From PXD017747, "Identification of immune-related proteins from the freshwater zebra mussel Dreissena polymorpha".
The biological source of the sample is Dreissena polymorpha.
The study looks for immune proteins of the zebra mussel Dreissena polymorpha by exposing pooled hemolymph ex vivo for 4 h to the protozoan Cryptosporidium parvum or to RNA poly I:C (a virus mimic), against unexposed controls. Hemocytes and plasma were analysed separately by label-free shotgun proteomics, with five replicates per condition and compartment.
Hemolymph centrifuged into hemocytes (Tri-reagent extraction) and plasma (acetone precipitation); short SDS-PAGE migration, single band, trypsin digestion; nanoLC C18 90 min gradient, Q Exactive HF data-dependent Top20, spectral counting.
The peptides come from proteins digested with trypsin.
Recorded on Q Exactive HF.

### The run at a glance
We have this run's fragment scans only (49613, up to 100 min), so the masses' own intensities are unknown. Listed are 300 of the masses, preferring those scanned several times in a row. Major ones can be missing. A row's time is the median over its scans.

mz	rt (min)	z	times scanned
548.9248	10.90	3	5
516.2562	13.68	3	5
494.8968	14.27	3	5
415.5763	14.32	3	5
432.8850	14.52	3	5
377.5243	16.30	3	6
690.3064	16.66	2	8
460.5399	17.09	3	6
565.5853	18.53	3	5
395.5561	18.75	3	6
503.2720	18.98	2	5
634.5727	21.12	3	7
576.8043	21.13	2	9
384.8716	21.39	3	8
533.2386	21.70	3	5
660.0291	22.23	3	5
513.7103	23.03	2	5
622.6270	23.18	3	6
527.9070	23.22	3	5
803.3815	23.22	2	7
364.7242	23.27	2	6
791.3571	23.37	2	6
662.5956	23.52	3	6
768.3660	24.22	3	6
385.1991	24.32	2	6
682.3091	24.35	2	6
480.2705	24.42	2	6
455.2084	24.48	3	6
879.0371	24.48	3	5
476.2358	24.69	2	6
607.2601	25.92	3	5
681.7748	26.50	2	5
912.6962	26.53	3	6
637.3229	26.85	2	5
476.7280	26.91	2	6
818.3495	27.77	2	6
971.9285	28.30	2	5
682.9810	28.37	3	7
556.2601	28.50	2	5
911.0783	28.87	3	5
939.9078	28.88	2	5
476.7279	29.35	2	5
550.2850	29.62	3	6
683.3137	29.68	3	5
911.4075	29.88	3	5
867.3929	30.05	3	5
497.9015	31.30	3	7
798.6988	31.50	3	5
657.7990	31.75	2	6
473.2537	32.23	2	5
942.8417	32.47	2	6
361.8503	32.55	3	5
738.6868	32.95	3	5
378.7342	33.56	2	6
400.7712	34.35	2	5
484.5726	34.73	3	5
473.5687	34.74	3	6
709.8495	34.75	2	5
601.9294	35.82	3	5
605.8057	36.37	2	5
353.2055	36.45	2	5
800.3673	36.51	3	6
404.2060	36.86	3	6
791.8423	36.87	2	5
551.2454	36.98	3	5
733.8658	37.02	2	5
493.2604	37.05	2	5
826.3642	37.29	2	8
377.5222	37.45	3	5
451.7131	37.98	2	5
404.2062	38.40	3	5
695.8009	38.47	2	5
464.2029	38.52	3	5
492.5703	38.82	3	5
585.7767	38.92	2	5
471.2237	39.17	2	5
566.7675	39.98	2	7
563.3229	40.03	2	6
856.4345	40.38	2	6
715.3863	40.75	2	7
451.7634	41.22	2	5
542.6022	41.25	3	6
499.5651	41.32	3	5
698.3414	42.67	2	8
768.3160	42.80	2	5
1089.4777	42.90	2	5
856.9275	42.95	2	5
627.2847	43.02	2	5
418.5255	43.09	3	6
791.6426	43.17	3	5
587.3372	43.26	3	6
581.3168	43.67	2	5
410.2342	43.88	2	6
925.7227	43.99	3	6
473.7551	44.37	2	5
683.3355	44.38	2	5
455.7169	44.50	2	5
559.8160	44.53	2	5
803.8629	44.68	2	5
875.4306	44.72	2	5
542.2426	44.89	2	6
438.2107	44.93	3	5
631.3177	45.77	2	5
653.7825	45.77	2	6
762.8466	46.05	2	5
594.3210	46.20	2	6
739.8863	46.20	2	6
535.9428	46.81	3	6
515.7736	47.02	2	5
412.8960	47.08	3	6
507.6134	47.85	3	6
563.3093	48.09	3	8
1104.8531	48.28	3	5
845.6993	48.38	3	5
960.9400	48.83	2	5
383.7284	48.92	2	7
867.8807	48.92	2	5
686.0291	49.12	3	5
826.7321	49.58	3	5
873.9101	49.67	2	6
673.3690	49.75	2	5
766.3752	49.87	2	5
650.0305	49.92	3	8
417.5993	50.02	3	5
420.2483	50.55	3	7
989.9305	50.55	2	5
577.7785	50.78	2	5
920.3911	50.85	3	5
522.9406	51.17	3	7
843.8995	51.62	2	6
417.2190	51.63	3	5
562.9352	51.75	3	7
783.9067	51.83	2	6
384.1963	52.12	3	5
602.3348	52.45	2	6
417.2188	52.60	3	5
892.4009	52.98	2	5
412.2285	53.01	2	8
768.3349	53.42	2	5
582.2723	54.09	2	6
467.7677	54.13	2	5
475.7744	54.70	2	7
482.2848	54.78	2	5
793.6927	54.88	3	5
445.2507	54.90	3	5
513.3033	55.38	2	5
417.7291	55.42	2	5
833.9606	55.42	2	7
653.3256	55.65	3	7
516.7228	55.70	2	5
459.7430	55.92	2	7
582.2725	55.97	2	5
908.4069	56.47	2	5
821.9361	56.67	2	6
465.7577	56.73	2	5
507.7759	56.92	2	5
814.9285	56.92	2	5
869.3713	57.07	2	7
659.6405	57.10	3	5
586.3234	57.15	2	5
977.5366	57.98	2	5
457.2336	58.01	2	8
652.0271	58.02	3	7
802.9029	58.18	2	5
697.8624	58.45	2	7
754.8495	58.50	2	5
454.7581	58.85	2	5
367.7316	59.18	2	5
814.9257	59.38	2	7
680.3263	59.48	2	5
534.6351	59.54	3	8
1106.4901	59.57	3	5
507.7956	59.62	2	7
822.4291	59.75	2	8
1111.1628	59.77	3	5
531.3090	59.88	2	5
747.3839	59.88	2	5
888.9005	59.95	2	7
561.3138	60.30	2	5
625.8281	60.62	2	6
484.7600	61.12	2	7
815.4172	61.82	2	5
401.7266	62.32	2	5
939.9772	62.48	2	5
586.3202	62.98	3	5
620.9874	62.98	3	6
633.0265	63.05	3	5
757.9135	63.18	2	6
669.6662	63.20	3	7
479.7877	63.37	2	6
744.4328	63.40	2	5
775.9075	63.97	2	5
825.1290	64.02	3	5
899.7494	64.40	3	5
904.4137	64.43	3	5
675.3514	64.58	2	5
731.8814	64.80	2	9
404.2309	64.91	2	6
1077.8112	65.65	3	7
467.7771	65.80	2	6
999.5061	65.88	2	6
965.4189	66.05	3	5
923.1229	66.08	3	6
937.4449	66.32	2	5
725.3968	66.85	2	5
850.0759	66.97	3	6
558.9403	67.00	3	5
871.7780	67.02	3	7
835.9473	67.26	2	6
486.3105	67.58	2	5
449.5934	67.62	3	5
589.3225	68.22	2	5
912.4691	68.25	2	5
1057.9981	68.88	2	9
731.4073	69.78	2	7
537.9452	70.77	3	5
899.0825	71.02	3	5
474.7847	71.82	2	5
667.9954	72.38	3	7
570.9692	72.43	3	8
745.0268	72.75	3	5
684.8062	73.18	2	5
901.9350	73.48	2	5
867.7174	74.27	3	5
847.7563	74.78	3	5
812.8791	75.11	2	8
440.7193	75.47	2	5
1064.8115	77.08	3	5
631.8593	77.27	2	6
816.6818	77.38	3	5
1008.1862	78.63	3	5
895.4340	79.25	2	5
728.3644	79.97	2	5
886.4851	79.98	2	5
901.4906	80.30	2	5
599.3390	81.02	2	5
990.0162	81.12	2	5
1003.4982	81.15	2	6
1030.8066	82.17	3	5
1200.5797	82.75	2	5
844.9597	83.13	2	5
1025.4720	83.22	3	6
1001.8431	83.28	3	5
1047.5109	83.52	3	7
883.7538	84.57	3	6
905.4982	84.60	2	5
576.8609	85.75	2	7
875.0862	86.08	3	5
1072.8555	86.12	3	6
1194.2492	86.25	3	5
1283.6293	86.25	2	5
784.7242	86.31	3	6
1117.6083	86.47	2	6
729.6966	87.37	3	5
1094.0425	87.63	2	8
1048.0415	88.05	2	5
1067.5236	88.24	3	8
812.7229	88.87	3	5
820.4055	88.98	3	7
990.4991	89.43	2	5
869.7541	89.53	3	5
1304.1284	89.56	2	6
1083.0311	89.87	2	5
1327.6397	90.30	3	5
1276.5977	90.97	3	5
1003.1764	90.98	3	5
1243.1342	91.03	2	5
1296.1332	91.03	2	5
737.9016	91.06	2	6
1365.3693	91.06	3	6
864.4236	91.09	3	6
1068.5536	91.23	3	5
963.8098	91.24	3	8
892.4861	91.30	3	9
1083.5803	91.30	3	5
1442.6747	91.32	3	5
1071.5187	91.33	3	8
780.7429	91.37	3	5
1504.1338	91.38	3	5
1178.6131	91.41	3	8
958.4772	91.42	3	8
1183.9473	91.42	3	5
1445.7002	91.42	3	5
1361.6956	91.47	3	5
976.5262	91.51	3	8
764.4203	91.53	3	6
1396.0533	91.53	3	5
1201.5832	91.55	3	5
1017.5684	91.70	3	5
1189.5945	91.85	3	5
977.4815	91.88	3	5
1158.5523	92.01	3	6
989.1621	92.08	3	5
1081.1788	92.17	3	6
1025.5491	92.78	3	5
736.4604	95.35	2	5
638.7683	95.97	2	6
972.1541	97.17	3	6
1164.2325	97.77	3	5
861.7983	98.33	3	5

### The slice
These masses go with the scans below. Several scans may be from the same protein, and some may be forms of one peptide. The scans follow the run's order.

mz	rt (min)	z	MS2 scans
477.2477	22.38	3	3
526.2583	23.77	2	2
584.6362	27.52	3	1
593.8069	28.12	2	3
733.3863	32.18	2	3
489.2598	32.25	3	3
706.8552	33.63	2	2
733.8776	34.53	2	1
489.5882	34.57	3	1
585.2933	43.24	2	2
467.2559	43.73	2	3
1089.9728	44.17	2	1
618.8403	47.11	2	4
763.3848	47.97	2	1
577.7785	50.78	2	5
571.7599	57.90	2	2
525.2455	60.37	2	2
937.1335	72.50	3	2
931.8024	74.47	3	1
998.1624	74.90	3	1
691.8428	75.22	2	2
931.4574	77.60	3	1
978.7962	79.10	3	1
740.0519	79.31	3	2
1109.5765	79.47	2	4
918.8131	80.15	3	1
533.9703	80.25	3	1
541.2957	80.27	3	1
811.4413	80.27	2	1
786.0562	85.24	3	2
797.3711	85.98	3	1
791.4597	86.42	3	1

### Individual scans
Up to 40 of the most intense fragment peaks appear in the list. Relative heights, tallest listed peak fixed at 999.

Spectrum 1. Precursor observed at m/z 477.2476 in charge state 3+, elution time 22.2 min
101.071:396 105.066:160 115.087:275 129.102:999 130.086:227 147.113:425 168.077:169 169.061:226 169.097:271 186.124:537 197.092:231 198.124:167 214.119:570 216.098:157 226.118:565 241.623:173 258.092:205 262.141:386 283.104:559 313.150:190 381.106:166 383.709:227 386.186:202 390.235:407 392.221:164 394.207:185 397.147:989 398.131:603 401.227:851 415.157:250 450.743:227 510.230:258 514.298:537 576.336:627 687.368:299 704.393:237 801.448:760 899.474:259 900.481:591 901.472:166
Peak assignments: 147.11 [y1 +K], 262.14 [y2 +D], 390.24 [y3 +K], 576.34 [y5 +SV], 704.39 [y6 +Q], 801.45 [y7 +P], 401.23 [y7^2], 415.16 [b4], 129.10 [y1-H2O], 130.09 [y1-NH3], 687.37 [y6-NH3], 392.22 [y7-H2O^2], 168.08 [b2-H2O], 169.06 [b2-NH3], 283.10 [b3-NH3], 397.15 [b4-H2O], 398.13 [b4-NH3], 510.23 [b5-H2O], 101.07 [a1], 198.12 [internal PQ-CO], 216.10 [internal QS], 226.12 [internal PQ], 313.15 [internal PQS]
Suggested sequence: QGNDITPQSVKDK (prob. 99%)

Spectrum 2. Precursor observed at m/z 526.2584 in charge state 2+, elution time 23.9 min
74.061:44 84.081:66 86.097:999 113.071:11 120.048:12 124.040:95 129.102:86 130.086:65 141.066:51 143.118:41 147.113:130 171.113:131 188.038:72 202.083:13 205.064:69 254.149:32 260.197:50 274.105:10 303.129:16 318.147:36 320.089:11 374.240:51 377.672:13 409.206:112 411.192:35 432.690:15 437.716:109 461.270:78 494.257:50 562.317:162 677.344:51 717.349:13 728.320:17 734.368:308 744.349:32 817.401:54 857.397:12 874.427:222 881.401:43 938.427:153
Peak assignments: 147.11 [y1 +K], 260.20 [y2 +L], 374.24 [y3 +N], 461.27 [y4 +S], 562.32 [y5 +T], 677.34 [y6 +D], 734.37 [y7 +G], 881.40 [y8 +M[Oxidation]], 938.43 [y9 +G], 171.11 [b2 +IG], 318.15 [b3 +M[Oxidation]], 129.10 [y1-H2O], 130.09 [y1-NH3], 717.35 [y7-NH3], 817.40 [y8-CH4SO], 432.69 [y8-NH3^2], 874.43 [y9-CH4SO], 254.15 [b3-CH4SO], 728.32 [b8-CH4SO], 143.12 [a2], 494.26 [prec-CH4SO^2], 202.08 [internal SN], 205.06 [internal GM[Oxidation]], 274.11 [internal GDT], 303.13 [internal TSN], 320.09 [internal M[Oxidation]GD], 74.06 [imm(T)], 84.08 [imm(K-NH3)], 86.10 [imm(L/I)]
Suggested sequence: IGM[Oxidation]GDTSNLK (prob. 99%)

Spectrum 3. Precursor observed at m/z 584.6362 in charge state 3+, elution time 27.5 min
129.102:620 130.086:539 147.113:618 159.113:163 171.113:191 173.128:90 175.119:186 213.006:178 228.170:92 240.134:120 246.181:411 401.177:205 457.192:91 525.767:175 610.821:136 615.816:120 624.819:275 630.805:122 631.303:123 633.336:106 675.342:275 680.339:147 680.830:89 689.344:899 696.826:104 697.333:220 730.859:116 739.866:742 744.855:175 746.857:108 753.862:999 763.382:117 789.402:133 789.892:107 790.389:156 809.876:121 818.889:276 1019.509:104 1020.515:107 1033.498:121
Peak assignments: 147.11 [y1 +K], 246.18 [y2 +V], 401.18 [b3 +ERD], 525.77 [b9^2], 624.82 [b11^2 +PT], 689.34 [b12^2 +E], 753.86 [b13^2 +Q[Deamidated]], 129.10 [y1-H2O], 130.09 [y1-NH3], 228.17 [y2-H2O], 1033.50 [b9-NH3], 615.82 [b11-H2O^2], 680.34 [b12-H2O^2], 680.83 [b12-NH3^2], 744.86 [b13-H2O^2], 171.11 [internal VA], 457.19 [internal PTEQ[Deamidated]]
Suggested sequence: ERDERPPVAPTEQ[Deamidated]VK (prob. 90%)

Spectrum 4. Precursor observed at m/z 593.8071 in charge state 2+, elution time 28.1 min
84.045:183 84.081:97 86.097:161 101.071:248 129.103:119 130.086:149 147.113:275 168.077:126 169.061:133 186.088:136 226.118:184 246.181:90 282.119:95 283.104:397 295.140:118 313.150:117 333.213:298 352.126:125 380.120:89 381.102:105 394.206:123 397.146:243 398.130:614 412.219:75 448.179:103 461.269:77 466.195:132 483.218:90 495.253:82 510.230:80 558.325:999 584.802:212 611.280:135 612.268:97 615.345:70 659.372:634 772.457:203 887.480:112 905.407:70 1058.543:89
Relative to scan 1, this peptide measures about 243.12 Da lighter. The peaks in common include scan 1's y1. Shifted by that mass: scan 1's y5 to 333.21 (y3 here), y6 to 461.27 (y4 here), y7 to 558.33 (y5 here).
Peak assignments: 147.11 [y1 +K], 246.18 [y2 +V], 333.21 [y3 +S], 461.27 [y4 +Q], 558.33 [y5 +P], 659.37 [y6 +T], 772.46 [y7 +I], 887.48 [y8 +D], 1058.54 [y10 +GN], 186.09 [b2 +QG], 129.10 [y1-H2O], 130.09 [y1-NH3], 168.08 [b2-H2O], 169.06 [b2-NH3], 282.12 [b3-H2O], 283.10 [b3-NH3], 397.15 [b4-H2O], 398.13 [b4-NH3], 510.23 [b5-H2O], 611.28 [b6-H2O], 612.27 [b6-NH3], 101.07 [a1], 584.80 [prec-H2O^2], 226.12 [internal PQ], 295.14 [internal PQS-H2O], 313.15 [internal PQS], 412.22 [internal PQSV], 84.05 [imm(Q-NH3)], 84.08 [imm(K-NH3)], 86.10 [imm(L/I)]
Suggested sequence: QGNDITPQSVK (prob. 99%)

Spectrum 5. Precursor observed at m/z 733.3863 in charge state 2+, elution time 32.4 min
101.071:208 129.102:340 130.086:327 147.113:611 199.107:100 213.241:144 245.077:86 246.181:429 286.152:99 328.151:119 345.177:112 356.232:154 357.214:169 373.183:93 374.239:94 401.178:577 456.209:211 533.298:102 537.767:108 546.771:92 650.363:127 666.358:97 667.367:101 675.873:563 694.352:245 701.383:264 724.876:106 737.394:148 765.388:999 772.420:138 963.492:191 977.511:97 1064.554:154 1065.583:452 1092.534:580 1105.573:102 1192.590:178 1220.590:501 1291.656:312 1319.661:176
Peak assignments: 147.11 [y1 +K], 246.18 [y2 +V], 374.24 [y3 +Q], 701.38 [y6 +PTE], 772.42 [y7 +A], 533.30 [y10^2 +PPV], 675.87 [y12^2 +ER], 245.08 [b2 +DE], 401.18 [b3 +R], 694.35 [b6 +PPV], 765.39 [b7 +A], 963.49 [b9 +PT], 1092.53 [b10 +E], 546.77 [b10^2], 1220.59 [b11 +Q], 1319.66 [b12 +V], 129.10 [y1-H2O], 130.09 [y1-NH3], 356.23 [y3-H2O], 357.21 [y3-NH3], 537.77 [b10-H2O^2], 373.18 [a3], 666.36 [a6], 737.39 [a7], 1192.59 [a11], 1291.66 [a12], 724.88 [prec-NH3^2], 199.11 [internal PT], 286.15 [internal ER], 328.15 [internal PTE], 456.21 [internal PTEQ], 101.07 [imm(Q)]
Suggested sequence: DERPPVAPTEQVK (prob. 99%)

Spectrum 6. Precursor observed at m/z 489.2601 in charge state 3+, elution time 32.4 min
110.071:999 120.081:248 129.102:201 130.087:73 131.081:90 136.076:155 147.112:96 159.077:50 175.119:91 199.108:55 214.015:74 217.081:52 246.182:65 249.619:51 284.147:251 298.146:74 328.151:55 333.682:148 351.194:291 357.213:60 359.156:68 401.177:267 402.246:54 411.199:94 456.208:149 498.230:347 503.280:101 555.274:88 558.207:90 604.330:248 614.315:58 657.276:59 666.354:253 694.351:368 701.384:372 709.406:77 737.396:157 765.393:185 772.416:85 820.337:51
Same neutral mass as scan 5, in a different charge state and at about the same time. The peaks in common include that scan's b3, b6, b7, y1, y2, y6 and y7.
Peak assignments: 147.11 [y1 +K], 246.18 [y2 +V], 503.28 [y4 +EQ], 604.33 [y5 +T], 701.38 [y6 +P], 351.19 [y6^2], 772.42 [y7 +A], 401.18 [b3 +DER], 498.23 [b4 +P], 249.62 [b4^2], 298.15 [b5^2 +P], 694.35 [b6 +V], 765.39 [b7 +A], 129.10 [y1-H2O], 130.09 [y1-NH3], 357.21 [y3-NH3], 217.08 [a2], 666.35 [a6], 737.40 [a7], 199.11 [internal PT], 328.15 [internal PTE], 359.16 [internal TEQ], 456.21 [internal PTEQ], 555.27 [internal PTEQV]
Suggested sequence: DERPPVAPTEQVK (prob. 99%)

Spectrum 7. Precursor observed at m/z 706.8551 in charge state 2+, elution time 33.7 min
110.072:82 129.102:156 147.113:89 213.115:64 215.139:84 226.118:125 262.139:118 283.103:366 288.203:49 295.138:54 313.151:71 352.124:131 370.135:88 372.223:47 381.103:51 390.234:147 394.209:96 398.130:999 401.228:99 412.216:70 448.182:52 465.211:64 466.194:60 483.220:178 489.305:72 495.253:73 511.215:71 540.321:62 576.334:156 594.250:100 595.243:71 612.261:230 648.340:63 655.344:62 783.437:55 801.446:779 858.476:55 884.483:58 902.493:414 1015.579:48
Compared with scan 1, this peptide measures about 17.03 Da lighter. The peaks in common include scan 1's y1, y2, y3, y5, y7 and y7^2. Shifted by that mass: scan 1's b4 to 398.13.
Peak assignments: 147.11 [y1 +K], 262.14 [y2 +D], 390.23 [y3 +K], 489.31 [y4 +V], 576.33 [y5 +S], 801.45 [y7 +PQ], 401.23 [y7^2], 902.49 [y8 +T], 1015.58 [y9 +I], 283.10 [b3 +[Gln->pyro-Glu]-QGN], 398.13 [b4 +D], 511.22 [b5 +I], 612.26 [b6 +T], 129.10 [y1-H2O], 372.22 [y3-H2O], 783.44 [y7-H2O], 884.48 [y8-H2O], 381.10 [b4-NH3], 594.25 [b6-H2O], 370.14 [a4], 483.22 [a5], 215.14 [internal IT], 226.12 [internal PQ], 295.14 [internal PQS-H2O], 313.15 [internal PQS], 412.22 [internal PQSV], 655.34 [internal PQSVKD]
Suggested sequence: [Gln->pyro-Glu]-QGNDITPQSVKDK (prob. 99%)

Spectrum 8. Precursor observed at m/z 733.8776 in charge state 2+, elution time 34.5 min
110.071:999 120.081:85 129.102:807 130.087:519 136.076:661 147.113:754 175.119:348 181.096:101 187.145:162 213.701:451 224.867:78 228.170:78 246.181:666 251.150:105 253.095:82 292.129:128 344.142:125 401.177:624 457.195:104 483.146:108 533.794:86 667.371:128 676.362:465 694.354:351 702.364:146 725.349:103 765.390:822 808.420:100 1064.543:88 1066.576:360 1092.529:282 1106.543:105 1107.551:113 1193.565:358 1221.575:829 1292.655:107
Relative to scan 6, this peptide measures about 0.98 Da heavier. Shared peaks include scan 6's b3, b6, b7, y1 and y2. Moved by the same mass: scan 6's y6 to 702.36.
Peak assignments: 147.11 [y1 +K], 246.18 [y2 +V], 702.36 [y6], 1066.58 [y10], 533.79 [y10^2], 676.36 [y12^2 +ER], 401.18 [b3 +DER], 694.35 [b6 +PPV], 765.39 [b7 +A], 1092.53 [b10 +PTE], 1221.58 [b11 +Q[Deamidated]], 129.10 [y1-H2O], 130.09 [y1-NH3], 228.17 [y2-H2O], 457.20 [internal PTEQ[Deamidated]]
Suggested sequence: DERPPVAPTEQ[Deamidated]VK (prob. 99%)

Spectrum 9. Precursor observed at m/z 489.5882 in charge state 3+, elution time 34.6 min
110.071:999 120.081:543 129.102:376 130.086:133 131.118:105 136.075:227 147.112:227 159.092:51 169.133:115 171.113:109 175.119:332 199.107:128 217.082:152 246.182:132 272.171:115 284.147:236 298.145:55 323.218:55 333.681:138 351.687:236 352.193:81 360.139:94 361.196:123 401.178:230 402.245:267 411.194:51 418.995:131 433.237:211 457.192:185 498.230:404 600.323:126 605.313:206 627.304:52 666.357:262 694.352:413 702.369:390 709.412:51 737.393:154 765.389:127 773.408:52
Same neutral mass as scan 8, in a different charge state and at about the same time. Shared peaks include that scan's b3, b6, b7, y1, y2 and y6.
Peak assignments: 147.11 [y1 +K], 246.18 [y2 +V], 605.31 [y5 +TEQ[Deamidated]], 702.37 [y6 +P], 351.69 [y6^2], 773.41 [y7 +A], 401.18 [b3 +DER], 498.23 [b4 +P], 298.15 [b5^2 +P], 694.35 [b6 +V], 765.39 [b7 +A], 129.10 [y1-H2O], 130.09 [y1-NH3], 217.08 [a2], 666.36 [a6], 737.39 [a7], 360.14 [internal TEQ[Deamidated]], 457.19 [internal PTEQ[Deamidated]]
Suggested sequence: DERPPVAPTEQ[Deamidated]VK (prob. 95%)

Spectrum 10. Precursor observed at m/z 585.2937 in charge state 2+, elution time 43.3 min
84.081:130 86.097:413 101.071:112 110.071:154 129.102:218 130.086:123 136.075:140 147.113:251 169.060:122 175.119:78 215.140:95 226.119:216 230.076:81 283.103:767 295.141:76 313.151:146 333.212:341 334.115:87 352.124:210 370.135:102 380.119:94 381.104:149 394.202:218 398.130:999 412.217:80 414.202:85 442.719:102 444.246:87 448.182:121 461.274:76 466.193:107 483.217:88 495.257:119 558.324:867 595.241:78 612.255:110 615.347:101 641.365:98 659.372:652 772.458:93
Compared with scan 4, the neutral mass is about 17.03 Da lighter. Recurring here: scan 4's y1, y3, y4, y5, y6 and y7. Moved by the same mass: that scan's b2 to 169.06.
Peak assignments: 147.11 [y1 +K], 333.21 [y3 +SV], 461.27 [y4 +Q], 558.32 [y5 +P], 659.37 [y6 +T], 772.46 [y7 +I], 444.25 [y8^2 +D], 169.06 [b2 +[Gln->pyro-Glu]-QG], 283.10 [b3 +N], 398.13 [b4 +D], 129.10 [y1-H2O], 130.09 [y1-NH3], 641.37 [y6-H2O], 380.12 [b4-H2O], 381.10 [b4-NH3], 595.24 [b6-NH3], 370.14 [a4], 215.14 [internal IT], 226.12 [internal PQ], 230.08 [internal ND], 295.14 [internal PQS-H2O], 313.15 [internal PQS], 412.22 [internal PQSV], 84.08 [imm(K-NH3)], 86.10 [imm(L/I)], 101.07 [imm(Q)]
Suggested sequence: [Gln->pyro-Glu]-QGNDITPQSVK (prob. 99%)

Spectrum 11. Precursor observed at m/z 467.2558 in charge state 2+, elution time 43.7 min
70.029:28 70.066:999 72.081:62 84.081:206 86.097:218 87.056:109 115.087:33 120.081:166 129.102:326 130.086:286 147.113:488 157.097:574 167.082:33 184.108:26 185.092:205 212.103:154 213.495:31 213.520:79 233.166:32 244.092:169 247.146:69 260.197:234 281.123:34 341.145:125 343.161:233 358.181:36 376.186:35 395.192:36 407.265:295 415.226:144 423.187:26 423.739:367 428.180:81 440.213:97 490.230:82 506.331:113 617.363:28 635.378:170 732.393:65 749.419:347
Peak assignments: 147.11 [y1 +K], 260.20 [y2 +L], 407.27 [y3 +F], 506.33 [y4 +V], 635.38 [y5 +E], 749.42 [y6 +N], 423.74 [y7^2 +P], 185.09 [b2 +SP], 428.18 [b4 +NE], 129.10 [y1-H2O], 130.09 [y1-NH3], 617.36 [y5-H2O], 732.39 [y6-NH3], 415.23 [y7-NH3^2], 167.08 [b2-H2O], 281.12 [b3-H2O], 157.10 [a2], 184.11 [internal PN-CO], 212.10 [internal PN], 244.09 [internal NE], 247.15 [internal VF], 341.15 [internal PNE], 343.16 [internal NEV], 376.19 [internal EVF], 440.21 [internal PNEV], 490.23 [internal NEVF], 70.07 [imm(P)], 72.08 [imm(V)], 84.08 [imm(K-NH3)], 86.10 [imm(L/I)], 87.06 [imm(N)], 120.08 [imm(F)]
Suggested sequence: SPNEVFLK (prob. 99%)

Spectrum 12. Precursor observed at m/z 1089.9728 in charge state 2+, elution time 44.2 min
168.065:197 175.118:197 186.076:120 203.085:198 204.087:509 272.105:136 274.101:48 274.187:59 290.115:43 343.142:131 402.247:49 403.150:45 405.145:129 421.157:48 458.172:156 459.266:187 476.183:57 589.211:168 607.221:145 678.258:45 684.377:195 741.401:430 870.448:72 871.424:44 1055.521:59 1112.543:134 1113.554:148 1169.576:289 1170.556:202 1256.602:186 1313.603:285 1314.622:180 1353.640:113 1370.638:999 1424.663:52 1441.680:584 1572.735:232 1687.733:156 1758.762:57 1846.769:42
Peak assignments: 175.12 [y1 +R], 274.19 [y2 +V], 402.25 [y3 +Q], 459.27 [y4 +G], 684.38 [y6 +PQ], 741.40 [y7 +G], 870.45 [y8 +Q[Deamidated]], 1055.52 [y10 +GQ], 1112.54 [y11 +G], 1169.58 [y12 +G], 1256.60 [y13 +S], 1313.60 [y14 +G], 1370.64 [y15 +G], 1441.68 [y16 +A], 1687.73 [y18 +DM], 1758.76 [y19 +A], 203.09 [b2 +MA], 421.16 [b4 +MS], 607.22 [b6 +AD], 1424.66 [y16-NH3], 403.15 [b4-H2O], 589.21 [b6-H2O], 272.11 [internal AMS-H2O], 274.10 [internal SAD], 290.12 [internal AMS], 405.15 [internal MSAD], 1113.55 [y11 M+1]
Suggested sequence: MAMSADMAGGSGGGQQ[Deamidated]GPQGQVR (prob. 90%)

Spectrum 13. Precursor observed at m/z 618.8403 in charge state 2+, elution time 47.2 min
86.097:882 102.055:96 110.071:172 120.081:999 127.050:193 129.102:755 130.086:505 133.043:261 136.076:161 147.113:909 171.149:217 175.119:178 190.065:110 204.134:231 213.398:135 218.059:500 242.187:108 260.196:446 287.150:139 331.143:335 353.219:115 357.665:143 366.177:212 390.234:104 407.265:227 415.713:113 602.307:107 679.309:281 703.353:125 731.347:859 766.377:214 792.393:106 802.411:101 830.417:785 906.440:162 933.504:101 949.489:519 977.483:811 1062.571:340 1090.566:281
Compared with scan 11, the neutral mass is about 303.17 Da heavier. The peaks in common include that scan's y1, y2 and y3. Moved by the same mass: scan 11's b4 to 731.35 (b6 here).
Peak assignments: 147.11 [y1 +K], 260.20 [y2 +L], 407.27 [y3 +F], 933.50 [y8], 602.31 [b5], 731.35 [b6 +E], 366.18 [b6^2], 830.42 [b7 +V], 415.71 [b7^2], 977.48 [b8 +F], 1090.57 [b9 +L], 129.10 [y1-H2O], 130.09 [y1-NH3], 242.19 [y2-H2O], 390.23 [y3-NH3], 287.15 [b2-NH3], 357.67 [b6-NH3^2], 703.35 [a6], 949.49 [a8], 1062.57 [a9], 86.10 [imm(L/I)], 102.06 [imm(E)], 120.08 [imm(F)]
Suggested sequence: FRSPNEVFLK (prob. 99%)

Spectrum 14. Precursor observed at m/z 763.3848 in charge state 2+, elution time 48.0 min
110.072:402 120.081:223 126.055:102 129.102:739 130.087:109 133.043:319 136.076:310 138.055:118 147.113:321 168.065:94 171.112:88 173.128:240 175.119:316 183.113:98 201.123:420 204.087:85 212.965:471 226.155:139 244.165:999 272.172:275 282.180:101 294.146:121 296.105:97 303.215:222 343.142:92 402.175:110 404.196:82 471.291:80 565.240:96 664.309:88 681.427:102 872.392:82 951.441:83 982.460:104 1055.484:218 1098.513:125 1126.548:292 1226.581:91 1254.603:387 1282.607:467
Peak assignments: 147.11 [y1 +K], 244.17 [y2 +P], 471.29 [y4 +VQ], 951.44 [y8], 1098.51 [y9 +F], 1226.58 [y10 +Q], 201.12 [b2 +VT], 1055.48 [b9], 1282.61 [b11 +VQ], 129.10 [y1-H2O], 130.09 [y1-NH3], 226.16 [y2-H2O], 183.11 [b2-H2O], 282.18 [b3-H2O], 173.13 [a2], 1254.60 [a11], 120.08 [imm(F)]
Suggested sequence: VTVQFDQTNVQPK with a sodium ion in place of a proton (+21.982 Da) (unlocalised) (prob. 90%)

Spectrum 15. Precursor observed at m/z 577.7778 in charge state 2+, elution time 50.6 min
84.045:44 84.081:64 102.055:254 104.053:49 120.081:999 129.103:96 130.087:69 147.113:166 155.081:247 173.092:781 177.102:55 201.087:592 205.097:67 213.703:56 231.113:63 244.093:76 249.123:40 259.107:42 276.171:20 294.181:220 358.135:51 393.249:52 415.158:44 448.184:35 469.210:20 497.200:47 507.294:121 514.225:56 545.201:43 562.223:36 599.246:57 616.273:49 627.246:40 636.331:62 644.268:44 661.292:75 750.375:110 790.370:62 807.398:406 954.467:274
Peak assignments: 147.11 [y1 +K], 294.18 [y2 +F], 393.25 [y3 +V], 507.29 [y4 +N], 636.33 [y5 +E], 750.38 [y6 +N], 807.40 [y7 +G], 954.47 [y8 +F], 201.09 [b2 +AE], 129.10 [y1-H2O], 130.09 [y1-NH3], 276.17 [y2-H2O], 790.37 [y7-NH3], 173.09 [a2], 177.10 [internal FG-CO], 205.10 [internal FG], 244.09 [internal NE], 358.14 [internal NEN], 415.16 [internal GNEN], 448.18 [internal EFGN], 84.05 [imm(E-H2O)], 84.08 [imm(K-NH3)], 102.06 [imm(E)], 120.08 [imm(F)]
Suggested sequence: AEFGNENVFK (prob. 99%)

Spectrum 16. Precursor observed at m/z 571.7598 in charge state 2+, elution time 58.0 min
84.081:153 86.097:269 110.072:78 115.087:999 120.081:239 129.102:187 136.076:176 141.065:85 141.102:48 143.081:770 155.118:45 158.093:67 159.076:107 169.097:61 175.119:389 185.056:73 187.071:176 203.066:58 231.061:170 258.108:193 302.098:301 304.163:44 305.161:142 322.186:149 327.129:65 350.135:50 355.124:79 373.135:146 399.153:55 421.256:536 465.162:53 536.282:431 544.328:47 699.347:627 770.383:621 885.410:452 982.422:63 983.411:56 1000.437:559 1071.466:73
Peak assignments: 175.12 [y1 +R], 322.19 [y2 +F], 421.26 [y3 +V], 536.28 [y4 +D], 699.35 [y5 +Y], 770.38 [y6 +A], 885.41 [y7 +D], 1000.44 [y8 +D], 1071.47 [y9 +A], 143.08 [b2 +AA], 258.11 [b3 +D], 373.14 [b4 +D], 158.09 [y1-NH3], 305.16 [y2-NH3], 982.42 [y8-H2O], 983.41 [y8-NH3], 355.12 [b4-H2O], 115.09 [a2], 159.08 [internal AD-CO], 187.07 [internal AD], 203.07 [internal DD-CO], 231.06 [internal DD], 302.10 [internal ADD], 350.14 [internal DAY], 465.16 [internal DDAY], 120.08 [imm(F)], 136.08 [imm(Y)]
Suggested sequence: AADDAYDVFR (prob. 99%)

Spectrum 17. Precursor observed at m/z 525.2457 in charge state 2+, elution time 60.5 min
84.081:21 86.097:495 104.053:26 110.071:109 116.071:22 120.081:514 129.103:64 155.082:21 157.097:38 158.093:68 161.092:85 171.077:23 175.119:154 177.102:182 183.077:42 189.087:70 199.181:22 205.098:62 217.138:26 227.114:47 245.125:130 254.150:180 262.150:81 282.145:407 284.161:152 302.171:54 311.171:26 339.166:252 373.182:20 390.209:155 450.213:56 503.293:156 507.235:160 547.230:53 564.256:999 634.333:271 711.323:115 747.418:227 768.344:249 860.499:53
Peak assignments: 175.12 [y1 +R], 262.15 [y2 +S], 450.21 [y4 +GM], 507.24 [y5 +G], 564.26 [y6 +G], 711.32 [y7 +F], 768.34 [y8 +G], 183.08 [b2 +[Gln->pyro-Glu]-QA], 282.15 [b3 +V], 339.17 [b4 +G], 158.09 [y1-NH3], 245.13 [y2-NH3], 547.23 [y6-NH3], 155.08 [a2], 254.15 [a3], 311.17 [a4], 129.10 [internal VG-CO], 157.10 [internal VG], 177.10 [internal GF-CO], 205.10 [internal GF], 104.05 [imm(M)], 120.08 [imm(F)]
Suggested sequence: [Gln->pyro-Glu]-QAVGFGGGMSR (prob. 99%)

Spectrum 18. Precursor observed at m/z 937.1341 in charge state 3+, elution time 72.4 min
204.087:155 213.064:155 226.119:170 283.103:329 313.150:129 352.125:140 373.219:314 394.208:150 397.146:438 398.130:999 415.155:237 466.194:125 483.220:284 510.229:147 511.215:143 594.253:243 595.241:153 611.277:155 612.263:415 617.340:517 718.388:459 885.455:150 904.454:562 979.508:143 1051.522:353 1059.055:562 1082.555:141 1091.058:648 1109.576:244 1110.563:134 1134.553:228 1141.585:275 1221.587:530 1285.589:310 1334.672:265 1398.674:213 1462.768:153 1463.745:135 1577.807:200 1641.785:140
Compared with scan 1, the neutral mass is about 1379.66 Da heavier. Recurring here: that scan's b4. Shifted by that mass, divided by the ion's charge: that scan's y2 to 1641.79 (y14 here), y7^2 to 1091.06 (y19^2 here).
Peak assignments: 373.22 [y3 +PTR], 617.34 [y5 +PF], 718.39 [y6 +T], 904.45 [y8 +GE], 1051.52 [y9 +F], 1285.59 [y11 +SM[Oxidation]], 1398.67 [y12 +L], 1641.79 [y14 +DK], 885.46 [y15^2 +K], 1091.06 [y19^2], 1141.59 [y20^2 +T], 415.16 [b4], 1134.55 [y10-CH4SO], 1221.59 [y11-CH4SO], 1334.67 [y12-CH4SO], 1462.77 [y13-CH4SO], 1577.81 [y14-CH4SO], 1059.06 [y19-CH4SO^2], 1082.56 [y19-NH3^2], 1109.58 [y20-CH4SO^2], 283.10 [b3-NH3], 397.15 [b4-H2O], 398.13 [b4-NH3], 510.23 [b5-H2O], 511.22 [b5-NH3], 611.28 [b6-H2O], 612.26 [b6-NH3], 226.12 [internal PQ], 313.15 [internal PQS]
Suggested sequence: QGNDITPQSVKDKLSM[Oxidation]FGETPFPTR (prob. 99%)

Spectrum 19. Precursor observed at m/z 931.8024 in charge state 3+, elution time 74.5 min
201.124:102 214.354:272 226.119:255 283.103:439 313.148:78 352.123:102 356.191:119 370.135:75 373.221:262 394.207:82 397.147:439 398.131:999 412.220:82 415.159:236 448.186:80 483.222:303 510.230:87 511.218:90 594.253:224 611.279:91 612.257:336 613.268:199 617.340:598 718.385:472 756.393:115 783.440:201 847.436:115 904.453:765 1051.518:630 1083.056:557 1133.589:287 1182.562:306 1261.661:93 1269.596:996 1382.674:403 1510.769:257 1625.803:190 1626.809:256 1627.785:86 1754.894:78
Compared with scan 18, the neutral mass is about 16.00 Da lighter. Shared peaks include scan 18's b4, y3, y5, y6, y8 and y9. Moved by the same mass, divided by the ion's charge: that scan's y11 to 1269.60, y12 to 1382.67, y14 to 1625.80, y19^2 to 1083.06, y20^2 to 1133.59.
Peak assignments: 373.22 [y3 +PTR], 617.34 [y5 +PF], 718.39 [y6 +T], 847.44 [y7 +E], 904.45 [y8 +G], 1051.52 [y9 +F], 1182.56 [y10 +M], 1269.60 [y11 +S], 1382.67 [y12 +L], 1510.77 [y13 +K], 1625.80 [y14 +D], 1083.06 [y19^2], 1133.59 [y20^2 +T], 415.16 [b4], 356.19 [y3-NH3], 283.10 [b3-NH3], 397.15 [b4-H2O], 398.13 [b4-NH3], 510.23 [b5-H2O], 511.22 [b5-NH3], 611.28 [b6-H2O], 612.26 [b6-NH3], 201.12 [internal LS], 226.12 [internal PQ], 313.15 [internal PQS], 412.22 [internal PQSV], 1626.81 [y14 M+1]
Suggested sequence: QGNDITPQSVKDKLSMFGETPFPTR (prob. 99%)

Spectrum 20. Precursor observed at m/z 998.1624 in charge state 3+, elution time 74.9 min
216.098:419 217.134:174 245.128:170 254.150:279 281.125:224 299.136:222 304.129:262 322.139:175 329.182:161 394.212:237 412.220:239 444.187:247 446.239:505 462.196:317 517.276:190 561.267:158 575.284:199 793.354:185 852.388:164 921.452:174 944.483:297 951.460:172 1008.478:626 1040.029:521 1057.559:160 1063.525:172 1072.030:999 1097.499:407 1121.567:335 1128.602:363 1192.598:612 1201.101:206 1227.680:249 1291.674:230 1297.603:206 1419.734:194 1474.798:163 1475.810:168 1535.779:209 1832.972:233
Peak assignments: 446.24 [y4], 517.28 [y5 +A], 793.35 [y7 +EM[Oxidation]], 921.45 [y8 +K], 1008.48 [y9 +S], 1121.57 [y10 +I], 1192.60 [y11 +A], 1291.67 [y12 +V], 1419.73 [y13 +Q], 1072.03 [y20^2], 245.13 [y2-NH3], 944.48 [y9-CH4SO], 1128.60 [y11-CH4SO], 1227.68 [y12-CH4SO], 1040.03 [y20-CH4SO^2], 1063.53 [y20-NH3^2], 254.15 [b3-H2O], 412.22 [b5-H2O], 575.28 [b6-H2O], 304.13 [internal SAY-H2O], 322.14 [internal SAY]
Suggested sequence: GTISAYGTVPFSTGSFQVAISKEM[Oxidation]APSSR (prob. 90%)

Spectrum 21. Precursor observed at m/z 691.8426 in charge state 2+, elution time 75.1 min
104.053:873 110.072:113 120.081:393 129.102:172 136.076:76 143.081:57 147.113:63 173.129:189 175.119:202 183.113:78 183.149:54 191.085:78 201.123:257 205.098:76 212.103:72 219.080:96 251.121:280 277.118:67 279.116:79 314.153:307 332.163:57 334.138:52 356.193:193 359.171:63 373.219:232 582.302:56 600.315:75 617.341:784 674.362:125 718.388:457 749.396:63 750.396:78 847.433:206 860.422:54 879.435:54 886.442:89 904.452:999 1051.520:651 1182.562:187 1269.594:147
Compared with scan 19, the neutral mass is about 1410.71 Da lighter. The peaks in common include that scan's y3, y5, y6, y7, y8, y9, y10 and y11.
Peak assignments: 175.12 [y1 +R], 373.22 [y3 +PT], 617.34 [y5 +PF], 718.39 [y6 +T], 847.43 [y7 +E], 904.45 [y8 +G], 1051.52 [y9 +F], 1182.56 [y10 +M], 1269.59 [y11 +S], 201.12 [b2 +LS], 332.16 [b3 +M], 356.19 [y3-NH3], 600.32 [y5-NH3], 886.44 [y8-H2O], 183.11 [b2-H2O], 314.15 [b3-H2O], 173.13 [a2], 191.09 [internal SM-CO], 205.10 [internal FG], 219.08 [internal SM], 251.12 [internal MF-CO], 279.12 [internal MF], 334.14 [internal FGE], 104.05 [imm(M)], 120.08 [imm(F)]
Suggested sequence: LSMFGETPFPTR (prob. 99%)

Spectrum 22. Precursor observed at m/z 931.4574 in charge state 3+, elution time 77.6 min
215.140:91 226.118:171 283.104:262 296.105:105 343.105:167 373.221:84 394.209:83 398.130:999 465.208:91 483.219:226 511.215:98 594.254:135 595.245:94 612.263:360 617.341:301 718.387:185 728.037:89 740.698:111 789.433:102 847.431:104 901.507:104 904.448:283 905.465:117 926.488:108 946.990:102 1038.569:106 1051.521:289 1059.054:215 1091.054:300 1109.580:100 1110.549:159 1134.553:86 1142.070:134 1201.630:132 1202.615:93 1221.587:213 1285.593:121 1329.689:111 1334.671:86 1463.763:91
Compared with scan 18, this peptide measures about 17.03 Da lighter. The peaks in common include that scan's y3, y5, y6, y8, y9, y11 and y19^2. Moved by the same mass: scan 18's b4 to 398.13.
Peak assignments: 373.22 [y3 +PTR], 617.34 [y5 +PF], 718.39 [y6 +T], 847.43 [y7 +E], 904.45 [y8 +G], 1051.52 [y9 +F], 1285.59 [y11 +SM[Oxidation]], 1091.05 [y19^2], 283.10 [b3 +[Gln->pyro-Glu]-QGN], 398.13 [b4 +D], 511.22 [b5 +I], 612.26 [b6 +T], 1221.59 [y11-CH4SO], 1334.67 [y12-CH4SO], 1059.05 [y19-CH4SO^2], 594.25 [b6-H2O], 1134.55 [b11-NH3], 483.22 [a5], 215.14 [internal IT], 226.12 [internal PQ]
Suggested sequence: [Gln->pyro-Glu]-QGNDITPQSVKDKLSM[Oxidation]FGETPFPTR (prob. 90%)

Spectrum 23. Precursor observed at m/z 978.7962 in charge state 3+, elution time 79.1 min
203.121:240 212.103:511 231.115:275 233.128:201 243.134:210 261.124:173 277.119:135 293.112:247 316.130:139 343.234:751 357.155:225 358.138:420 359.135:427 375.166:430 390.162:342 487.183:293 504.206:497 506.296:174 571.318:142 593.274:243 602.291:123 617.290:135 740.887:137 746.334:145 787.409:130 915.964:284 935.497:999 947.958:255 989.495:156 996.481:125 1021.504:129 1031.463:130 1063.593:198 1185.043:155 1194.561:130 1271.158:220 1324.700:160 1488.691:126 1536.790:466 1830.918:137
Peak assignments: 343.23 [y3 +PVK], 506.30 [y4 +Y], 935.50 [y9], 1063.59 [y10 +K], 1324.70 [y12 +NF], 1536.79 [y14 +PD], 947.96 [y17^2 +PNM[Oxidation]], 1021.50 [y18^2 +F], 212.10 [b2 +NP], 375.17 [b3 +Y], 504.21 [b4 +E], 617.29 [b5 +I], 746.33 [b6 +E], 1830.92 [y17-CH4SO], 915.96 [y17-CH4SO^2], 989.50 [y18-CH4SO^2], 357.16 [b3-H2O], 358.14 [b3-NH3], 487.18 [b4-NH3], 233.13 [internal PY-CO], 243.13 [internal EI], 261.12 [internal PY], 277.12 [internal EF], 293.11 [internal YE], 359.14 [internal PNM[Oxidation]], 593.27 [internal PGFGAY], 602.29 [internal PDNFK]
Suggested sequence: NPYEIEFFPNM[Oxidation]PDNFKPGFGAYPVK (prob. 99%)

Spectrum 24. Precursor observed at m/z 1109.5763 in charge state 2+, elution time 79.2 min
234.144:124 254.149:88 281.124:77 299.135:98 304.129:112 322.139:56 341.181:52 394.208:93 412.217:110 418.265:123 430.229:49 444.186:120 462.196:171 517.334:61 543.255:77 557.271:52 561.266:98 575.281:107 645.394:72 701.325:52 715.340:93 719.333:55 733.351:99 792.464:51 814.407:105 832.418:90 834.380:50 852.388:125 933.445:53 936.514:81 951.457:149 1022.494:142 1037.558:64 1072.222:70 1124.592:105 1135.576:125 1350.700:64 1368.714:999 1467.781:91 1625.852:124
Relative to scan 20, the neutral mass is about 774.33 Da lighter. Shifted by that mass: scan 20's y9 to 234.14 (y2 here), y11 to 418.27 (y4 here), y12 to 517.33 (y5 here), y13 to 645.39 (y6 here).
Peak assignments: 234.14 [y2 +SK], 418.27 [y4 +AI], 517.33 [y5 +V], 645.39 [y6 +Q], 792.46 [y7 +F], 936.51 [y9 +GS], 1037.56 [y10 +T], 1124.59 [y11 +S], 1368.71 [y13 +PF], 1467.78 [y14 +V], 1625.85 [y16 +GT], 430.23 [b5], 1350.70 [y13-H2O], 254.15 [b3-H2O], 341.18 [b4-H2O], 412.22 [b5-H2O], 575.28 [b6-H2O], 733.35 [b8-H2O], 832.42 [b9-H2O], 304.13 [internal SAY-H2O], 322.14 [internal SAY]
Suggested sequence: GTISAYGTVPFSTGSFQVAISK (prob. 99%)

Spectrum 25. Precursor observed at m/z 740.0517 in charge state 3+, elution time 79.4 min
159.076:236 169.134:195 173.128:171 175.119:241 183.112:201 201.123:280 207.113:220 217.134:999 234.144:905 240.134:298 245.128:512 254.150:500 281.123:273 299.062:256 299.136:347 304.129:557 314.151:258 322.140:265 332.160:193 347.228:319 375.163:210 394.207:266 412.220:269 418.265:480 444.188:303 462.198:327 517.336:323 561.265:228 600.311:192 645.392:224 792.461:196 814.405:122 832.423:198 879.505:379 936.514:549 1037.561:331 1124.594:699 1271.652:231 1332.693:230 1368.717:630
The same neutral mass as scan 24, at another charge and at about the same time. The peaks in common include scan 24's y4, y5, y6, y7, y9, y10, y11 and y13.
Peak assignments: 234.14 [y2 +SK], 347.23 [y3 +I], 418.27 [y4 +A], 517.34 [y5 +V], 645.39 [y6 +Q], 792.46 [y7 +F], 936.51 [y9 +GS], 1037.56 [y10 +T], 1124.59 [y11 +S], 1271.65 [y12 +F], 1368.72 [y13 +P], 159.08 [b2 +GT], 201.12 [y4-NH3^2], 254.15 [b3-H2O], 412.22 [b5-H2O], 832.42 [b9-H2O], 217.13 [internal PF-CO], 245.13 [internal PF], 304.13 [internal SAY-H2O], 314.15 [internal PFS-H2O], 322.14 [internal SAY], 332.16 [internal PFS]
Suggested sequence: GTISAYGTVPFSTGSFQVAISK (prob. 99%)

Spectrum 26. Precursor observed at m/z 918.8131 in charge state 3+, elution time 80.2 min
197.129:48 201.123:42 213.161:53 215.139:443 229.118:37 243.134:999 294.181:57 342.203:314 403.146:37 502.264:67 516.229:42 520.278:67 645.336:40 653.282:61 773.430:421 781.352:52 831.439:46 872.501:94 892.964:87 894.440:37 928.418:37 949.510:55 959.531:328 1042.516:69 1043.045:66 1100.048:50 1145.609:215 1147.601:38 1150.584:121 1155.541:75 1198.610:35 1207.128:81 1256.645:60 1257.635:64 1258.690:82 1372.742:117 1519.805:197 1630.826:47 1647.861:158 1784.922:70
Peak assignments: none
Suggested sequence: no confident match

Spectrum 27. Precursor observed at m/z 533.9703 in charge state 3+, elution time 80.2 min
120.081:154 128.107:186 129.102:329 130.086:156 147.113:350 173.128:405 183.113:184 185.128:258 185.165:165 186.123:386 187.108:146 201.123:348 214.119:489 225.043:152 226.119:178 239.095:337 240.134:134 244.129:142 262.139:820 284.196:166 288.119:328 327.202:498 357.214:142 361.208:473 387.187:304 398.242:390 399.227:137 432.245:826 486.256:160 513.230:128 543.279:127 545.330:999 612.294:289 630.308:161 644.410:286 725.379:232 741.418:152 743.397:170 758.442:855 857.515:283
Peak assignments: 147.11 [y1 +K], 262.14 [y2 +D], 361.21 [y3 +V], 432.25 [y4 +A], 545.33 [y5 +L], 758.44 [y7 +NV], 857.52 [y8 +V], 201.12 [b2 +VT], 387.19 [b4 +AD], 486.26 [b5 +V], 543.28 [b6 +G], 630.31 [b7 +S], 743.40 [b8 +L], 129.10 [y1-H2O], 130.09 [y1-NH3], 244.13 [y2-H2O], 741.42 [y7-NH3], 183.11 [b2-H2O], 612.29 [b7-H2O], 725.38 [b8-H2O], 173.13 [a2], 185.13 [internal LA], 186.12 [internal VN-CO], 214.12 [internal VN], 284.20 [internal VLA], 288.12 [internal TAD], 327.20 [internal LVN], 357.21 [internal VGSL], 398.24 [internal NVLA], 399.23 [internal LAVD]
Suggested sequence: VTADVGSLVNVLAVDK (prob. 99%)

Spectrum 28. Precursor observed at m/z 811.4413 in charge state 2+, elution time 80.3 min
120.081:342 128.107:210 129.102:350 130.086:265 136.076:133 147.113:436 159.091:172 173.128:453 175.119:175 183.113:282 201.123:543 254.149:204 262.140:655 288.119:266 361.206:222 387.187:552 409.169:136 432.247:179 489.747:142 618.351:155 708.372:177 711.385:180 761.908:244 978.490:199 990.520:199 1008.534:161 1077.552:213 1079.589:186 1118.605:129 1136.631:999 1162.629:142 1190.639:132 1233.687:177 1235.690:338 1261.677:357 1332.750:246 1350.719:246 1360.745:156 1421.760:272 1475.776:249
Peak assignments: none
Suggested sequence: no reliable match

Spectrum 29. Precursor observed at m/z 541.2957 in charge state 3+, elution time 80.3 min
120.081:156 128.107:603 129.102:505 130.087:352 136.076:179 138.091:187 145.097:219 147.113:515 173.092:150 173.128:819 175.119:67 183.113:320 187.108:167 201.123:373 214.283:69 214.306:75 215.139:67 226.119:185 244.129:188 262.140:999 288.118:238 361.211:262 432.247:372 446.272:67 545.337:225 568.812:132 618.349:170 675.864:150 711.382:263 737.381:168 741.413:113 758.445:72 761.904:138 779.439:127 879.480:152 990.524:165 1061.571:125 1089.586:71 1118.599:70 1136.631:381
Peak assignments: none
Suggested sequence: unidentified

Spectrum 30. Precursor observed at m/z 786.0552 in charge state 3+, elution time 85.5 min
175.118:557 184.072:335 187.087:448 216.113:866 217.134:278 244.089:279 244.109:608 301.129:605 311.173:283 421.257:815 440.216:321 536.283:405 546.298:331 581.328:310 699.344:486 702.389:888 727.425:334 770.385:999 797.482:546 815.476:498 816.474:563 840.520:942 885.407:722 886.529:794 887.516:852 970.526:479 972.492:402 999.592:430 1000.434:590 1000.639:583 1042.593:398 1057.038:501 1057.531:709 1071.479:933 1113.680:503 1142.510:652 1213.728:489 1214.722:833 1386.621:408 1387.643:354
Compared with scan 16, the neutral mass is about 1213.64 Da heavier. Shared peaks include that scan's y1, y3, y4, y5, y6, y7, y8 and y9.
Peak assignments: 175.12 [y1 +R], 421.26 [y3 +VF], 536.28 [y4 +D], 699.34 [y5 +Y], 770.39 [y6 +A], 885.41 [y7 +D], 1000.43 [y8 +D], 1071.48 [y9 +A], 1142.51 [y10 +A], 1386.62 [y12 +PF], 1057.04 [y18^2], 244.11 [b2 +GW], 301.13 [b3 +G], 970.53 [b8], 216.11 [a2], 1057.53 [y18^2 M+1]
Suggested sequence: GWGIIRPW[Trp->Kynurenin]PFAADDAYDVFR (prob. 85%)

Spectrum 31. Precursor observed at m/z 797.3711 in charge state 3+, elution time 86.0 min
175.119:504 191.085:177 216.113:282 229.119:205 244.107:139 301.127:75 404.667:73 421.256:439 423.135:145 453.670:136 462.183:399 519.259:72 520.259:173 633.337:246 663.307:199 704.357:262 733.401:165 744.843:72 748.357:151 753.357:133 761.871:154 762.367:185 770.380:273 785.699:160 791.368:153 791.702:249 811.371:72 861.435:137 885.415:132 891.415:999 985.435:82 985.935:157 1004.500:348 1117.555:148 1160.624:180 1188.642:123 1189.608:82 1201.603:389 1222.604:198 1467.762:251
Peak assignments: 175.12 [y1 +R], 421.26 [y3 +VF], 770.38 [y6 +AYD], 462.18 [y7^2 +D[Cation:Ca]], 244.11 [b2 +GW], 301.13 [b3 +G], 1467.76 [b13], 985.44 [b17^2], 519.26 [y4-NH3], 753.36 [y6-NH3], 453.67 [y7-NH3^2], 216.11 [a2], 791.37 [prec-H2O^3], 791.70 [prec-NH3^3], 985.94 [b17^2 M+1]
Suggested sequence: GWGIIRPWPFAADDAYDVFR and a calcium ion in place of two protons (+37.947 Da), position not fixed by the fragments (prob. 40%)

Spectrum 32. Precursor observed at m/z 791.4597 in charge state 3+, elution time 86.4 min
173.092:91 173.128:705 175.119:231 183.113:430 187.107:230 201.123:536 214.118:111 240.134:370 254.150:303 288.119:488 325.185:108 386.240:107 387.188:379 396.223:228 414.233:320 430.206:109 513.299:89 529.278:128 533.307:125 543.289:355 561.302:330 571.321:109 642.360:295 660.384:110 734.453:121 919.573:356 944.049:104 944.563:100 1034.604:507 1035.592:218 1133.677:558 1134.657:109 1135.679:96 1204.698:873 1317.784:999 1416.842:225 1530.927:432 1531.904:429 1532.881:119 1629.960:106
Against scan 27, the neutral mass is about 772.47 Da heavier. Recurring here: scan 27's b2 and b4. Moved by the same mass: scan 27's y1 to 919.57 (y7 here), y2 to 1034.60 (y8 here), y3 to 1133.68 (y9 here), y4 to 1204.70 (y10 here), y5 to 1317.78 (y11 here).
Peak assignments: 175.12 [y1 +R], 734.45 [y6], 919.57 [y7 +K[Carbamidomethyl]], 1034.60 [y8 +D], 1133.68 [y9 +V], 1204.70 [y10 +A], 1317.78 [y11 +L], 1416.84 [y12 +V], 1530.93 [y13 +N], 1629.96 [y14 +V], 944.05 [y17^2 +GSL], 201.12 [b2 +VT], 387.19 [b4 +AD], 183.11 [b2-H2O], 254.15 [b3-H2O], 173.13 [a2], 173.09 [internal TA], 187.11 [internal SV], 214.12 [internal VN], 288.12 [internal TAD], 414.23 [internal SLVN]
Suggested sequence: VTADVGSLVNVLAVDK[Carbamidomethyl]SVLLFR (prob. 90%)

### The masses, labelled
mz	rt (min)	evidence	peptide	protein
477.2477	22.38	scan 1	QGNDITPQSVKDK	Uncharacterized protein (A0A9D4K9F4)
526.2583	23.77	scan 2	IGM[Oxidation]GDTSNLK	Uncharacterized protein (A0A9D4K9F4)
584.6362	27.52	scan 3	ERDERPPVAPTEQ[Deamidated]VK	Uncharacterized protein (A0A9D4K9F4)
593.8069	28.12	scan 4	QGNDITPQSVK	Uncharacterized protein (A0A9D4K9F4)
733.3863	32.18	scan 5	DERPPVAPTEQVK	Uncharacterized protein (A0A9D4K9F4)
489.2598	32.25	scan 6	DERPPVAPTEQVK	Uncharacterized protein (A0A9D4K9F4)
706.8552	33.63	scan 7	[Gln->pyro-Glu]-QGNDITPQSVKDK	Uncharacterized protein (A0A9D4K9F4)
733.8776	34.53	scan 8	DERPPVAPTEQ[Deamidated]VK	Uncharacterized protein (A0A9D4K9F4)
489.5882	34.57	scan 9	DERPPVAPTEQ[Deamidated]VK	Uncharacterized protein (A0A9D4K9F4)
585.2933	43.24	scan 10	[Gln->pyro-Glu]-QGNDITPQSVK	Uncharacterized protein (A0A9D4K9F4)
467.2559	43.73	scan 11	SPNEVFLK	Uncharacterized protein (A0A9D4K9F4)
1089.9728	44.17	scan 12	MAMSADMAGGSGGGQQ[Deamidated]GPQGQVR	Uncharacterized protein (A0A9D4K9F4)
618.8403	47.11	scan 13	FRSPNEVFLK	Uncharacterized protein (A0A9D4K9F4)
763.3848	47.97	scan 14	VTVQFDQTNVQPK, carrying a sodium ion in place of a proton (+21.982 Da) at an undetermined site	Uncharacterized protein (A0A9D4K9F4)
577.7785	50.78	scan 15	AEFGNENVFK	Uncharacterized protein (A0A9D4K9F4)
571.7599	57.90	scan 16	AADDAYDVFR	Uncharacterized protein (A0A9D4K9F4)
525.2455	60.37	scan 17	[Gln->pyro-Glu]-QAVGFGGGMSR	Uncharacterized protein (A0A9D4K9F4)
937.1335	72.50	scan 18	QGNDITPQSVKDKLSM[Oxidation]FGETPFPTR	Uncharacterized protein (A0A9D4K9F4)
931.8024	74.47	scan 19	QGNDITPQSVKDKLSMFGETPFPTR	Uncharacterized protein (A0A9D4K9F4)
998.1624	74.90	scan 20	GTISAYGTVPFSTGSFQVAISKEM[Oxidation]APSSR	Uncharacterized protein (A0A9D4K9F4)
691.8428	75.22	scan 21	LSMFGETPFPTR	Uncharacterized protein (A0A9D4K9F4)
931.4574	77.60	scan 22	[Gln->pyro-Glu]-QGNDITPQSVKDKLSM[Oxidation]FGETPFPTR	Uncharacterized protein (A0A9D4K9F4)
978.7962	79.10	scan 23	NPYEIEFFPNM[Oxidation]PDNFKPGFGAYPVK	Uncharacterized protein (A0A9D4K9F4)
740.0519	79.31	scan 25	GTISAYGTVPFSTGSFQVAISK	Uncharacterized protein (A0A9D4K9F4)
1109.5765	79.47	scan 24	GTISAYGTVPFSTGSFQVAISK	Uncharacterized protein (A0A9D4K9F4)
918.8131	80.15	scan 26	unknown	-
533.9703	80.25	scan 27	VTADVGSLVNVLAVDK	Uncharacterized protein (A0A9D4K9F4)
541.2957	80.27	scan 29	unknown	-
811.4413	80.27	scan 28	unknown	-
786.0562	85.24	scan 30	GWGIIRPW[Trp->Kynurenin]PFAADDAYDVFR	Uncharacterized protein (A0A9D4K9F4)
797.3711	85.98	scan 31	GWGIIRPWPFAADDAYDVFR plus a calcium ion in place of two protons (+37.947 Da), site not determined (only a guess)	Uncharacterized protein (A0A9D4K9F4), if the peptide is right
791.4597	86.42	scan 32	VTADVGSLVNVLAVDK[Carbamidomethyl]SVLLFR	Uncharacterized protein (A0A9D4K9F4)

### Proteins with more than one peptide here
- Scans 1, 2, 3, 4, 5, 6, 7, 8, 9, 10, 11, 12, 13, 14, 15, 16, 17, 18, 19, 20, 21, 22, 23, 24, 25, 27, 30 and 32: 20 peptides of Uncharacterized protein (DPMN_108715, A0A9D4K9F4). These scans cover residues 378-402, 407-421, 490-499, 504-523, 549-577, 606-618, 625-691 and 718-751 of its 1146 residues. Scan 31 may belong here too.